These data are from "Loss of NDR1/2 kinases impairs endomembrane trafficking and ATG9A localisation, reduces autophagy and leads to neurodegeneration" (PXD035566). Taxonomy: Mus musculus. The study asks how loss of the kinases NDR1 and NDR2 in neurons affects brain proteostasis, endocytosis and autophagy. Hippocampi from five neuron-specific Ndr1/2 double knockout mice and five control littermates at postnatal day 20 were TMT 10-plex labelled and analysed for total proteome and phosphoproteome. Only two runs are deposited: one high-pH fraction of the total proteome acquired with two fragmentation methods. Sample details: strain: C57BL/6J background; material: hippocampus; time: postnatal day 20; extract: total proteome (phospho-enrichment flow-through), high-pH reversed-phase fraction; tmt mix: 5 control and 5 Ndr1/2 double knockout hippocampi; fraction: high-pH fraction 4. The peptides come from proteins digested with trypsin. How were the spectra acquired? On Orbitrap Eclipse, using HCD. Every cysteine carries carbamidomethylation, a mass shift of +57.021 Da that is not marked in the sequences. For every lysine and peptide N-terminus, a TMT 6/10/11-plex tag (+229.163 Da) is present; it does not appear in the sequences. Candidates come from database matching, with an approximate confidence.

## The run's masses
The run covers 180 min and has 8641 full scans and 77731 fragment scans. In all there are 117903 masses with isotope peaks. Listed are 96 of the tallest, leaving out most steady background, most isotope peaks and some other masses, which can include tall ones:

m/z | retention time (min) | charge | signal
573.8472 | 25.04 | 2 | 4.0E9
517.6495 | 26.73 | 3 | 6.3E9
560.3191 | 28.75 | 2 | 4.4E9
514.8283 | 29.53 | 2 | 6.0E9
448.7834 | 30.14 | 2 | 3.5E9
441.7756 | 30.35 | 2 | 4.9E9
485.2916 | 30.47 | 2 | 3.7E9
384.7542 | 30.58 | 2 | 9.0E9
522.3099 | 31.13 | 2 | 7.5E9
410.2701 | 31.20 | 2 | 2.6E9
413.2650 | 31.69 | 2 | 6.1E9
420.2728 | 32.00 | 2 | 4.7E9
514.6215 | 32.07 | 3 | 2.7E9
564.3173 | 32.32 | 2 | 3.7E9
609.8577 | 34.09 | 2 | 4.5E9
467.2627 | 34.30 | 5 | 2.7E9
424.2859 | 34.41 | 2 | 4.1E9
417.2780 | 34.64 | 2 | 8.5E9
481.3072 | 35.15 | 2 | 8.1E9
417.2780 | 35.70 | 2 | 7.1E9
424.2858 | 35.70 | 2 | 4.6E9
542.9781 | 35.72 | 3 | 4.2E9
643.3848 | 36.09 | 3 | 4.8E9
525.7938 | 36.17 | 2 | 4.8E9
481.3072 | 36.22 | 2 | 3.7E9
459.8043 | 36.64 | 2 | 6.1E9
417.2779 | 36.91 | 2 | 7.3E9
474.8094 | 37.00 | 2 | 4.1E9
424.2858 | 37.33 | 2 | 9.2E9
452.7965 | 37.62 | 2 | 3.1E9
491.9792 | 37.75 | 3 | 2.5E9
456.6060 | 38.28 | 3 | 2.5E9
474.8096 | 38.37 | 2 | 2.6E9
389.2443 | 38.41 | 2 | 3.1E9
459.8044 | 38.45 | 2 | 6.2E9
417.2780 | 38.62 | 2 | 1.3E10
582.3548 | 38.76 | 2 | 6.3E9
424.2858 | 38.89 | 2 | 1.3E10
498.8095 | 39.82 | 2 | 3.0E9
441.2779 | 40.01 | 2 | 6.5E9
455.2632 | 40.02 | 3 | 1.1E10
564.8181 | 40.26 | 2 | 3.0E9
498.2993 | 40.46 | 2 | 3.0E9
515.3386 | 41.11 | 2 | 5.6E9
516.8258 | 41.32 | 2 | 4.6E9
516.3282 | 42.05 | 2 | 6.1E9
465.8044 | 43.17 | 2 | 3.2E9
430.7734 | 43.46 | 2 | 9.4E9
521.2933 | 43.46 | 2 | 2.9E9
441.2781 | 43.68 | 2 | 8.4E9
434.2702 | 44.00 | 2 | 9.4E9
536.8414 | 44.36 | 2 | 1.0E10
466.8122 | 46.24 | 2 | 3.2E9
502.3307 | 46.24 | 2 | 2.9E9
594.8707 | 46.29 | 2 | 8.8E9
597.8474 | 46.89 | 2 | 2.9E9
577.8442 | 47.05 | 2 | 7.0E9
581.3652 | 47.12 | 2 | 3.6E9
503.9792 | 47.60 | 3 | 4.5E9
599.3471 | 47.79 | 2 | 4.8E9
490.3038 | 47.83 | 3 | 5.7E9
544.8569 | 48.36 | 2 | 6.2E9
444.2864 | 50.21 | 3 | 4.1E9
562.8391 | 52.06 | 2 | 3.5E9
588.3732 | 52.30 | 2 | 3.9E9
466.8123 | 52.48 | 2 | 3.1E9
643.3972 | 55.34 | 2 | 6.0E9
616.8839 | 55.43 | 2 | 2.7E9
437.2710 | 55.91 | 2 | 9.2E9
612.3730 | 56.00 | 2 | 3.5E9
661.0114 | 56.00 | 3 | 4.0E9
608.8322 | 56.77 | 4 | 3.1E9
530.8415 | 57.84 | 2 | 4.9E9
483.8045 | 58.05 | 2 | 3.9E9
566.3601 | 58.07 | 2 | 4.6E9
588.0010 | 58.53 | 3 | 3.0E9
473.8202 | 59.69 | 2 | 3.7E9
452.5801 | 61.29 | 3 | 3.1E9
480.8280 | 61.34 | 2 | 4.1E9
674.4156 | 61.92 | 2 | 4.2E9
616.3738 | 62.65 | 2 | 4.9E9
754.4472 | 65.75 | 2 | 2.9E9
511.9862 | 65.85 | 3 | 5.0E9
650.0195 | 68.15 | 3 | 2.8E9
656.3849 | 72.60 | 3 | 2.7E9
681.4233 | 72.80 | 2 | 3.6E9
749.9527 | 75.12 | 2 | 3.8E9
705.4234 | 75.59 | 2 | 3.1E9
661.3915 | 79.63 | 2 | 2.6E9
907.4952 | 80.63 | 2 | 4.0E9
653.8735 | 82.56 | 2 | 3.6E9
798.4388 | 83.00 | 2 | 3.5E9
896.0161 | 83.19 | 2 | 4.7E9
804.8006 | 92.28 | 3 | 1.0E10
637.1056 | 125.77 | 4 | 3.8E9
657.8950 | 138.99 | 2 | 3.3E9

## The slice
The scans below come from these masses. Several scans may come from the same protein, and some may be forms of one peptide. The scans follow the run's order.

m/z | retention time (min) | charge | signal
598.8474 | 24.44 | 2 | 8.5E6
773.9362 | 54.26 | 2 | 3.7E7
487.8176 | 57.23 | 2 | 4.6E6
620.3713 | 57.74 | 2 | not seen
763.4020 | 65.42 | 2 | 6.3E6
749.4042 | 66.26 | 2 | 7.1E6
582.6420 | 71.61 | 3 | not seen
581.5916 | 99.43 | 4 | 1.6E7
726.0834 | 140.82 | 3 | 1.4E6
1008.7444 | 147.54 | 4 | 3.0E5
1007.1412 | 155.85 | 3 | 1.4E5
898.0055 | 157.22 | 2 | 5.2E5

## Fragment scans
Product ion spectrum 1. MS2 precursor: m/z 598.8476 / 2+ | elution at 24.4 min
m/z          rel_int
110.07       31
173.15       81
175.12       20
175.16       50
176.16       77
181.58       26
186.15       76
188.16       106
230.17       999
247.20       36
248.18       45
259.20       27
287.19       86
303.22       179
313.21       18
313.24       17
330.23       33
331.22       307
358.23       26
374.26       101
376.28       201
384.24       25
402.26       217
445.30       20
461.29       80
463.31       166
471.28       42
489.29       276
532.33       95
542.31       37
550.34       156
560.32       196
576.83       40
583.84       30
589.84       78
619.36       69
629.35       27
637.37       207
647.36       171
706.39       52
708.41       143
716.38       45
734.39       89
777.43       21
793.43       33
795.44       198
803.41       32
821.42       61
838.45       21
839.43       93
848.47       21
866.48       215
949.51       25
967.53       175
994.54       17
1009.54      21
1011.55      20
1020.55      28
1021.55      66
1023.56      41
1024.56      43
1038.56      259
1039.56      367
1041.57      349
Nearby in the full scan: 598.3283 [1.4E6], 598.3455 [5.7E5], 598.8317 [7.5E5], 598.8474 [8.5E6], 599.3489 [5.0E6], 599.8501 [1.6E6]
Peaks accounted for: tag ion = 230.17 | a_1 = 303.22 | b_1 = 331.22 | a_2 = 374.26 | y_1 = 376.28 | b_2-H2O = 384.24 | b_2 = 402.26 | y_2-H2O = 445.30 | a_3 = 461.29 | y_2 = 463.31 | b_3-H2O = 471.28 | b_3 = 489.29 | y_3-H2O = 532.33 | b_4-H2O = 542.31 | y_3 = 550.34 | b_4 = 560.32 | parent-H2O++ = 589.84 | y_4-H2O = 619.36 | b_5-H2O = 629.35 | y_4 = 637.37 | b_5 = 647.36 | a_6 = 706.39 | y_5 = 708.41 | b_6-H2O = 716.38 | b_6 = 734.39 | y_6-H2O = 777.43 | a_7 = 793.43 | y_6 = 795.44 | b_7-H2O = 803.41 | b_7 = 821.42 | y_7-H2O = 848.47 | y_7 = 866.48
Plausible peptides:
* TASASSSK (almost certain, 99%)
Source protein: Hyccin 2 (Hycc2, Q8C729)

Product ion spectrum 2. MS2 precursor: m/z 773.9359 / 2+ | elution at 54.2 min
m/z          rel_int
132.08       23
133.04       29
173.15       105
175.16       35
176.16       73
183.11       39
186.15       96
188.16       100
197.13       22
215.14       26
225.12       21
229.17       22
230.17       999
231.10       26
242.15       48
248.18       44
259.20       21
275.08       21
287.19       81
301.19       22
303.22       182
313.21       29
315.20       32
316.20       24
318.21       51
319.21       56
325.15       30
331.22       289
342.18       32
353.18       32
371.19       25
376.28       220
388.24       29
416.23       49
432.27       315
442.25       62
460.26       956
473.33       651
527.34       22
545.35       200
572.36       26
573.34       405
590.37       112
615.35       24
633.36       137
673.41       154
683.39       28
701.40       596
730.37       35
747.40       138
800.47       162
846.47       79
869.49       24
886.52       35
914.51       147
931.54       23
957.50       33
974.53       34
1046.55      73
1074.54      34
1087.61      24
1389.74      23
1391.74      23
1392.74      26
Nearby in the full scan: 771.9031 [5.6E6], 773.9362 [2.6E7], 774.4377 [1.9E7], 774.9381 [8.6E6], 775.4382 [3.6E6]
Peaks accounted for: C(cam) immonium = 133.04 | tag ion = 230.17 | IQ internal = 242.15 | NC internal = 275.08 | a_1 = 303.22 | b_1 = 331.22 | QVN internal = 342.18 | EIQ-H2O internal = 353.18 | EIQ internal = 371.19 | y_1 = 376.28 | a_2 = 432.27 | b_2-H2O = 442.25 | b_2 = 460.26 | y_2 = 473.33 | a_3 = 545.35 | b_3 = 573.34 | y_3-H2O = 615.35 | y_3 = 633.36 | a_4 = 673.41 | b_4-H2O = 683.39 | b_4 = 701.40 | y_4-NH3 = 730.37 | y_4 = 747.40 | b_5 = 800.47 | y_5 = 846.47 | a_6 = 886.52 | b_6 = 914.51 | y_6-NH3 = 957.50 | y_6 = 974.53 | a_7 = 1046.55 | b_7 = 1074.54 | y_7 = 1087.61
Plausible peptides:
* TEIQVNCPK (almost certain, 99%)
Source protein: Synaptophysin-like protein 1 (Sypl1, O09117)

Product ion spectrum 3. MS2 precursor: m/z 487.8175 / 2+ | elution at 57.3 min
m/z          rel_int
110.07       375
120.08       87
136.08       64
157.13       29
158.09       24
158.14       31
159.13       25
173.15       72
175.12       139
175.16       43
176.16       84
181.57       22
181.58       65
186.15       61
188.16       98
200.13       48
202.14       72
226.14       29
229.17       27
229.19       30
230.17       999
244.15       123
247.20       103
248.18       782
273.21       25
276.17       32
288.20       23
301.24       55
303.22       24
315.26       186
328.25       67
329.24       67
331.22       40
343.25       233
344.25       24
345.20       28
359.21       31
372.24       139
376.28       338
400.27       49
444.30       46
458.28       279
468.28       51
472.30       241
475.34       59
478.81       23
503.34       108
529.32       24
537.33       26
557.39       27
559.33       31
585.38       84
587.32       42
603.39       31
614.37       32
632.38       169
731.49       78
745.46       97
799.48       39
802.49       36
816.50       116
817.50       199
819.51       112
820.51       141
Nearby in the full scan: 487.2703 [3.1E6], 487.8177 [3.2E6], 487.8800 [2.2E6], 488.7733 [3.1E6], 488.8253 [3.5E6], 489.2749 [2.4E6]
Peaks accounted for: no ion series assigned
Plausible peptides: unassigned

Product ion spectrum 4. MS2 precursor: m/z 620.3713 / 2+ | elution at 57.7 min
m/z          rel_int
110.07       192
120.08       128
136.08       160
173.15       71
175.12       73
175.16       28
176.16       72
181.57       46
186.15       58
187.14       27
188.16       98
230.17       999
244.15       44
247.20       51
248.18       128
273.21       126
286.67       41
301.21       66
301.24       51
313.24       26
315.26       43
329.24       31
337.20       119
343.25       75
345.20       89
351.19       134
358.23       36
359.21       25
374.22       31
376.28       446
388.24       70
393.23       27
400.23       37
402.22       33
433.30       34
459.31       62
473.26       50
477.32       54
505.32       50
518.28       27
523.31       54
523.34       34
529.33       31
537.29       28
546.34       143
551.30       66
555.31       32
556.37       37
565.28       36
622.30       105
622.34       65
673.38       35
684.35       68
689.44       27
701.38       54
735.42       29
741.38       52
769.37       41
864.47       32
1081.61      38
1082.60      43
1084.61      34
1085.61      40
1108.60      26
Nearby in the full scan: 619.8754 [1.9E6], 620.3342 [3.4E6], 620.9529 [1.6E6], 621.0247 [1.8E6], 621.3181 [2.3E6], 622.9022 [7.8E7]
Peaks accounted for: Y immonium = 136.08 | tag ion = 230.17 | a_1 = 273.21 | b_1 = 301.21 | y_1 = 376.28 | b_2 = 388.24 | y_2 = 505.32 | a_3 = 523.31 | b_3 = 551.30 | b_4 = 622.34 | y_4 = 689.44 | b_5 = 735.42 | b_6 = 864.47
Plausible peptides:
* ASYALEK (almost certain, 99%)
Source protein: Melanoma-associated antigen D1 (Tro, Q6DIC6)

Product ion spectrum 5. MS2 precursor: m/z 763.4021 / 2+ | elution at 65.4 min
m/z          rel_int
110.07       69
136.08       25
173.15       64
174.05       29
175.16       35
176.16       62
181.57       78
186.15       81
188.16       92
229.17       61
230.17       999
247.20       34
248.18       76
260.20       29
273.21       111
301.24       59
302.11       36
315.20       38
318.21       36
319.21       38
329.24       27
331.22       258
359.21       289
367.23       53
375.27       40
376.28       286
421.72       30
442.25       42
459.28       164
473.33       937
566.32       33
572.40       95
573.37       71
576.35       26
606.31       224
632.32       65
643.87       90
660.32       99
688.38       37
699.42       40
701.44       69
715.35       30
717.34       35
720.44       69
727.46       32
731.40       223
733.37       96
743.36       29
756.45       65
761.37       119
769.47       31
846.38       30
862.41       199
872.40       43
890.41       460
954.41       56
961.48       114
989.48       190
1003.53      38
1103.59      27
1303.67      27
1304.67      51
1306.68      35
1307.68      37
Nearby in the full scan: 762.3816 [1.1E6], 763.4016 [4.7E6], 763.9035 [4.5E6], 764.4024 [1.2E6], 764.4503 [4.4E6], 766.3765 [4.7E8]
Peaks accounted for: tag ion = 230.17 | a_1 = 331.22 | b_1 = 359.21 | y_1 = 376.28 | b_2-CH4SO = 442.25 | y_2 = 473.33 | y_3 = 572.40 | b_3-CH4SO = 660.32 | y_4 = 701.44 | parent-CH4SO++ = 731.40 | b_4-CH4SO = 761.37 | b_5-CH4SO = 890.41 | b_5 = 954.41 | b_6-CH4SO = 989.48 | y_6-NH3 = 1003.53 | y_7-CH4SO = 1103.59
Plausible peptides:
* EM(+15.99)W(+31.99)TEVPK (highly likely, 90%)
Source protein: Small nuclear ribonucleoprotein Sm D2 (Snrpd2, P62317)

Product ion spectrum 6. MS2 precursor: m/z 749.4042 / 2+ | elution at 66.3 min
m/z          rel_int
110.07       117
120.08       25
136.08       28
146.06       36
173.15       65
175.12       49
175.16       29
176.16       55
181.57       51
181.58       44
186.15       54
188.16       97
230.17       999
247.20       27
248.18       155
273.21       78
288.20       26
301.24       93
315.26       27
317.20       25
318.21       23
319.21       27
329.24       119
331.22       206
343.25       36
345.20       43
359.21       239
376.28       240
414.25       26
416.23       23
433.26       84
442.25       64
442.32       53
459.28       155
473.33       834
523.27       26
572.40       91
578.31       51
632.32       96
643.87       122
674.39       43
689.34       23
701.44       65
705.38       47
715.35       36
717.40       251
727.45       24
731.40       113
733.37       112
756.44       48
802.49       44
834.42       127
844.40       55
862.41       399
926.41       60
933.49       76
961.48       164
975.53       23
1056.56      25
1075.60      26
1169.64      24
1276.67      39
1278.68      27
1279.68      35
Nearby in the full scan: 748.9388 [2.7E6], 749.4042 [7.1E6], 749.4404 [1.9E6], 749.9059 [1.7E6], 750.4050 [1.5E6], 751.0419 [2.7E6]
Compared with scan 5, this peptide measures about 28.00 Da lighter. Shared peaks include scan 5's b_1, y_1, y_2, y_3 and y_4. Shifted by that mass: that scan's b_5 to 926.41.
Peaks accounted for: tag ion = 230.17 | a_1 = 331.22 | b_1 = 359.21 | y_1 = 376.28 | b_2-CH4SO = 442.25 | y_2 = 473.33 | y_3 = 572.40 | b_3-CH4SO = 632.32 | y_4 = 701.44 | parent-CH4SO++ = 717.40 | b_4-CH4SO = 733.37 | y_5 = 802.49 | b_5-CH4SO = 862.41 | b_5 = 926.41 | b_6-CH4SO = 961.48 | y_6-NH3 = 975.53 | y_7-CH4SO = 1075.60
Plausible peptides:
* EM(+15.99)W(+3.99)TEVPK (highly likely, 90%)
Source protein: Small nuclear ribonucleoprotein Sm D2 (Snrpd2, P62317)

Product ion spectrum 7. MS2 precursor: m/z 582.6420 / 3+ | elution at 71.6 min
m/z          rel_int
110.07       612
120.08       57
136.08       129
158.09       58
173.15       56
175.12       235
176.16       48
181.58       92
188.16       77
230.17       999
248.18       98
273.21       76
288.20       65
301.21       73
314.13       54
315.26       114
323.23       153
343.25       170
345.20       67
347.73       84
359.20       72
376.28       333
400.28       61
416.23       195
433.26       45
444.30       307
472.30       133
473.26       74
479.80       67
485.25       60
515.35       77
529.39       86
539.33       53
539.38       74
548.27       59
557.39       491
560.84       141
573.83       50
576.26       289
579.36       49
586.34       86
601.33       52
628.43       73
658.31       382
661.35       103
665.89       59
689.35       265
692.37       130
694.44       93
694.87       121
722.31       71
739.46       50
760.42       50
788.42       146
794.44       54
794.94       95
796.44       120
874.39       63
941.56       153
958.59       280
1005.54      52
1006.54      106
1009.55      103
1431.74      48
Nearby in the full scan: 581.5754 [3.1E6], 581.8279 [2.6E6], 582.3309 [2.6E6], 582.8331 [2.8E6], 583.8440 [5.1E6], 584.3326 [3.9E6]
Peaks accounted for: H immonium = 110.07 | y_1-NH3 = 158.09 | y_1 = 175.12 | tag ion = 230.17 | TDP internal = 314.13 | a_1 = 315.26 | b_1 = 343.25 | b_4++ = 347.73 | y_3-CH4SO = 359.20 | b_2 = 444.30 | a_3 = 529.39 | b_3-H2O = 539.38 | b_3 = 557.39 | y_6-CH4SO = 658.31 | b_4 = 694.44 | y_6 = 722.31 | y_8-CH4SO = 874.39
Plausible peptides:
* ITLHITDPSDM(+15.99)TR selected as M+1 (almost certain, 98%)
Source protein: Zinc finger protein ZPR1 (Zpr1, Q62384)

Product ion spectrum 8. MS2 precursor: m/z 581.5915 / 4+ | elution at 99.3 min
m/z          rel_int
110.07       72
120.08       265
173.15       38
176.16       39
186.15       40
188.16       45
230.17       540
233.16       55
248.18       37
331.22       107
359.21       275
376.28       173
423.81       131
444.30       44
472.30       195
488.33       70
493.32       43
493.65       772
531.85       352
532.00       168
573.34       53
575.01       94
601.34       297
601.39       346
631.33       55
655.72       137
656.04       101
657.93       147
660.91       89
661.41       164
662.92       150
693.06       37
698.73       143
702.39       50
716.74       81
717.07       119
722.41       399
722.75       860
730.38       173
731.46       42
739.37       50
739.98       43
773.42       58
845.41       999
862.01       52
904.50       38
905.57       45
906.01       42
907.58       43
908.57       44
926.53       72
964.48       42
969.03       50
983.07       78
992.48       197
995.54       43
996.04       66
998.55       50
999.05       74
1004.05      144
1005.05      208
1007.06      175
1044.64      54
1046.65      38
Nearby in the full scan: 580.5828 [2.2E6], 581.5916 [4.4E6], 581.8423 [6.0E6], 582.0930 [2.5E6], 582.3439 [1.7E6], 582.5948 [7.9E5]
Peaks accounted for: F immonium = 120.08 | tag ion = 230.17 | a_1 = 331.22 | b_1 = 359.21 | y_1 = 376.28 | y_3++ = 423.81 | a_2 = 444.30 | b_2 = 472.30 | y_4++ = 488.33 | y_8+++ = 493.65 | y_5++ = 531.85 | y_9+++ = 532.00 | a_3 = 573.34 | y_10+++ = 575.01 | b_3 = 601.34 | y_6-NH3++ = 601.39 | b_8++ = 631.33 | y_12+++ = 655.72 | y_7-NH3++ = 657.93 | a_4 = 702.39 | b_4 = 730.38 | y_8-NH3++ = 731.46 | b_10++ = 739.37 | y_8++ = 739.98 | b_5 = 845.41 | y_10++ = 862.01 | y_11++ = 926.53 | a_6 = 964.48 | y_12++ = 983.07 | b_6 = 992.48
Plausible peptides:
* ELEEDFIRSELKK (almost certain, 99%)
Source protein: Coactosin-like protein (Cotl1, Q9CQI6)

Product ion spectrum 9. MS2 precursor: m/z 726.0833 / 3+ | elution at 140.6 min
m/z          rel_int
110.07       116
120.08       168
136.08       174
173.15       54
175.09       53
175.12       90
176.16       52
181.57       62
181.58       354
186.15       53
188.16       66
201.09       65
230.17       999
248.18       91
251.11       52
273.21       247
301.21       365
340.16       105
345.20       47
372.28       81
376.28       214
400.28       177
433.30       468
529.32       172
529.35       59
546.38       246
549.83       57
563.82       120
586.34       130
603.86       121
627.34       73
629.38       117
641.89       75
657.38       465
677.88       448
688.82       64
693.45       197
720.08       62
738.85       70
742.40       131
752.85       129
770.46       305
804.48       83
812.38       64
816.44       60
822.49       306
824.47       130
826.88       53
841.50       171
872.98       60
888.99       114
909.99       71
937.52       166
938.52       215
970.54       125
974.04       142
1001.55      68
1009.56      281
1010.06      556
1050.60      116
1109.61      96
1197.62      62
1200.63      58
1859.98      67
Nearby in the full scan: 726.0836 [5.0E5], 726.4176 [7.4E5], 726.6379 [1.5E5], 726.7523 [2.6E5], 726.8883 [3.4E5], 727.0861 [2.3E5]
Peaks accounted for: F immonium = 120.08 | AE internal = 201.09 | tag ion = 230.17 | a_1 = 273.21 | b_1 = 301.21 | a_2 = 372.28 | y_1 = 376.28 | b_2 = 400.28 | y_2 = 433.30 | b_3 = 529.32 | y_3 = 546.38 | b_9++ = 563.82 | b_4 = 586.34 | y_8++ = 603.86 | a_5 = 629.38 | b_5 = 657.38 | b_11++ = 677.88 | y_4 = 693.45 | parent-H2O+++ = 720.08 | b_12++ = 742.40 | b_6 = 770.46 | y_5-H2O = 804.48 | y_5 = 822.49 | y_13++ = 824.47 | b_7 = 841.50 | y_14++ = 888.99 | y_6 = 937.52 | y_15++ = 938.52 | b_8 = 970.54 | y_7 = 1050.60 | b_9-NH3 = 1109.61
Plausible peptides:
* AVEGAIAERIDEFIGK (almost certain, 99%)
Source protein: Zinc finger protein ZPR1 (Zpr1, Q62384)

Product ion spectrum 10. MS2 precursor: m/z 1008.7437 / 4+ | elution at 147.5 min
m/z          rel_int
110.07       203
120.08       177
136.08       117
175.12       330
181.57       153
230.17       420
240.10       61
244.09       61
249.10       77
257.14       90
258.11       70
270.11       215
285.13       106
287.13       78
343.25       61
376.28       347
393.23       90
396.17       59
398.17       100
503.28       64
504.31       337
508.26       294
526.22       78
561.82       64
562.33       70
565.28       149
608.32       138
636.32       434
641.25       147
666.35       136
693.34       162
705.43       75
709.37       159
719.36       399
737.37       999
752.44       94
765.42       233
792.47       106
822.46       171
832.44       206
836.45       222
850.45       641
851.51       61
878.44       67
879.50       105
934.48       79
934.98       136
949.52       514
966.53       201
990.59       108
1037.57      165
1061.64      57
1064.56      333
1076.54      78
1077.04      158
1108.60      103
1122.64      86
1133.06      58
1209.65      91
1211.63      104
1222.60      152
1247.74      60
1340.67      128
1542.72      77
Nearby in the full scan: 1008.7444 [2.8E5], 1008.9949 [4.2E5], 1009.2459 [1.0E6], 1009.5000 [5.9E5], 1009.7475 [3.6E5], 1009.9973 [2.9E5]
Peaks accounted for: H immonium = 110.07 | F immonium = 120.08 | Y immonium = 136.08 | y_1 = 175.12 | tag ion = 230.17 | DQ internal = 244.09 | HF-CO internal = 257.14 | PGD internal = 270.11 | HF internal = 285.13 | b_1 = 393.23 | PGDQ internal = 398.17 | y_8++ = 504.31 | b_2 = 508.26 | y_9++ = 561.82 | y_9++ isotope = 562.33 | b_3 = 565.28 | a_4 = 608.32 | b_4 = 636.32 | a_5 = 709.37 | b_5-H2O = 719.36 | b_5 = 737.37 | y_6 = 752.44 | a_6 = 822.46 | b_6-H2O = 832.44 | b_6 = 850.45 | y_15++ = 934.48 | y_15++ isotope = 934.98 | b_7 = 949.52 | y_8-NH3 = 990.59 | y_17++ = 1076.54 | y_17++ isotope = 1077.04 | y_9 = 1122.64
Plausible peptides:
* YDGATIVPGDQGADYQHFIQQCTDDVRLFAFVR (highly likely, 90%)
Source protein: Coactosin-like protein (Cotl1, Q9CQI6)
Likely interfering peptide: LCYVALDFEQEM(+15.99)ATAASSSSLEK (3+), giving y_1 = 376.28 | b_2 = 503.28 | b_3 = 666.35 | y_4 = 705.43 | b_4 = 765.42 | y_5 = 792.47 | b_5 = 836.45 | y_6 = 879.50 | y_7 = 966.53 | y_8 = 1037.57 | b_7 = 1064.56 | y_9 = 1108.60 | y_10 = 1209.65 | b_8 = 1211.63 | b_9 = 1340.67

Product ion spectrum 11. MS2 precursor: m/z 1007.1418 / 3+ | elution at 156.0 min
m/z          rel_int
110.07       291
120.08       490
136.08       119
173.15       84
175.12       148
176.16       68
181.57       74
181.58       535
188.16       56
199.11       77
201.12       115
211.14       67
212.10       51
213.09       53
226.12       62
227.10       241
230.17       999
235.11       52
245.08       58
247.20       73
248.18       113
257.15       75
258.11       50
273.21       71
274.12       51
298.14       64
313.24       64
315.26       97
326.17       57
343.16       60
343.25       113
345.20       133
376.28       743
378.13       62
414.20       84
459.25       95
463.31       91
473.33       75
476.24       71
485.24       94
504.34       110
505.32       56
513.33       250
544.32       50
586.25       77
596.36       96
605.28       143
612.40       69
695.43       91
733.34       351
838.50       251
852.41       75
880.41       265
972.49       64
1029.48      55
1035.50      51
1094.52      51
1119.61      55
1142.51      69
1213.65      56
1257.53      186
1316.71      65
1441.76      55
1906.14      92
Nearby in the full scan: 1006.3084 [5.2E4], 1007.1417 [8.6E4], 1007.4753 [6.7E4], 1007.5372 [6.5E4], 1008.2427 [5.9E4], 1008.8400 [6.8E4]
Peaks accounted for: H immonium = 110.07 | F immonium = 120.08 | tag ion = 230.17 | PEV internal = 326.17 | b_1 = 345.20 | y_1 = 376.28 | FDD internal = 378.13 | b_2 = 476.24 | y_2 = 513.33 | b_3 = 605.28 | y_3 = 612.40 | b_4 = 733.34 | y_5 = 838.50 | a_5 = 852.41 | b_5 = 880.41 | b_7 = 1142.51 | b_8 = 1257.53
Plausible peptides:
* DMEQFFDDLSDSFSGTEPEVHK selected as M+1 (almost certain, 99%)
Source protein: Anaphase-promoting complex subunit 5 (Anapc5, Q3THU3)

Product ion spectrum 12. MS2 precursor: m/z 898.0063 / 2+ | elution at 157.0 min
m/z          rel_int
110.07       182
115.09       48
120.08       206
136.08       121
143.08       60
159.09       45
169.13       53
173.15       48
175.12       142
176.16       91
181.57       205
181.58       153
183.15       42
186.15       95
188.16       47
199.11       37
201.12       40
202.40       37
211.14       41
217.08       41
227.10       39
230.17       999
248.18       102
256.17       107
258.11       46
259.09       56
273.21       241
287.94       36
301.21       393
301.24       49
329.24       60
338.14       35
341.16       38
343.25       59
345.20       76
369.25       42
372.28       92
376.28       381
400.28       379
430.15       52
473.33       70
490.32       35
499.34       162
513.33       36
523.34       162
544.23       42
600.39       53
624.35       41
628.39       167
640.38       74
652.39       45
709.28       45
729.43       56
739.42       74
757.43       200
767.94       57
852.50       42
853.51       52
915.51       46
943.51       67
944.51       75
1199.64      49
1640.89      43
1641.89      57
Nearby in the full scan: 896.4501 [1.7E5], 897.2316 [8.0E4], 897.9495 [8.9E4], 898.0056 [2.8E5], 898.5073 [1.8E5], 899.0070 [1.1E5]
Peaks accounted for: F immonium = 120.08 | W immonium = 159.09 | tag ion = 230.17 | a_1 = 273.21 | b_1 = 301.21 | a_2 = 372.28 | y_1 = 376.28 | b_2 = 400.28 | b_3 = 499.34 | y_2 = 523.34 | a_4 = 600.39 | b_4 = 628.39 | y_3 = 652.39 | a_5 = 729.43 | y_4 = 739.42 | b_5 = 757.43 | y_5 = 852.50 | a_6 = 915.51 | b_6 = 943.51 | b_6 isotope = 944.51
Plausible peptides:
* AVVEEWLSEFK (almost certain, 99%)
Source protein: Hyccin 2 (Hycc2, Q8C729)

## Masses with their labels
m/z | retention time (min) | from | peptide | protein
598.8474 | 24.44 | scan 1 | TASASSSK | Hycc2
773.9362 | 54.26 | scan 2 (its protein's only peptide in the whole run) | TEIQVNCPK | Sypl1 (rests on one peptide)
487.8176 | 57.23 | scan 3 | no label | -
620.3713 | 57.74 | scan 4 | ASYALEK | Tro
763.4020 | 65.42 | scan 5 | EM(+15.99)W(+31.99)TEVPK | Snrpd2
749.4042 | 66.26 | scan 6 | EM(+15.99)W(+3.99)TEVPK | Snrpd2
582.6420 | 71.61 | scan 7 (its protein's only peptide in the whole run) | ITLHITDPSDM(+15.99)TR selected as M+1 | Zpr1 (rests on one peptide)
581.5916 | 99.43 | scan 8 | ELEEDFIRSELKK | Cotl1
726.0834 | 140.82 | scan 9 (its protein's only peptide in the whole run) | AVEGAIAERIDEFIGK | Zpr1 (rests on one peptide)
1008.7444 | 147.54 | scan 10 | YDGATIVPGDQGADYQHFIQQCTDDVRLFAFVR | Cotl1
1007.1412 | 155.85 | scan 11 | DMEQFFDDLSDSFSGTEPEVHK selected as M+1 | Anapc5
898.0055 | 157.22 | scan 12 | AVVEEWLSEFK | Hycc2

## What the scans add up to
- Scans 1 and 12: 2 peptides of Hyccin 2 (Hycc2, Q8C729). These scans cover residues 7-17 and 448-455 of its 530 residues.
- Scans 7 and 9: 2 peptides of Zinc finger protein ZPR1 (Zpr1, Q62384). These scans cover residues 166-181 and 311-323 of its 459 residues.
- Scans 8 and 10: 2 peptides of Coactosin-like protein (Cotl1, Q9CQI6). These scans cover residues 31-63 and 119-131 of its 142 residues.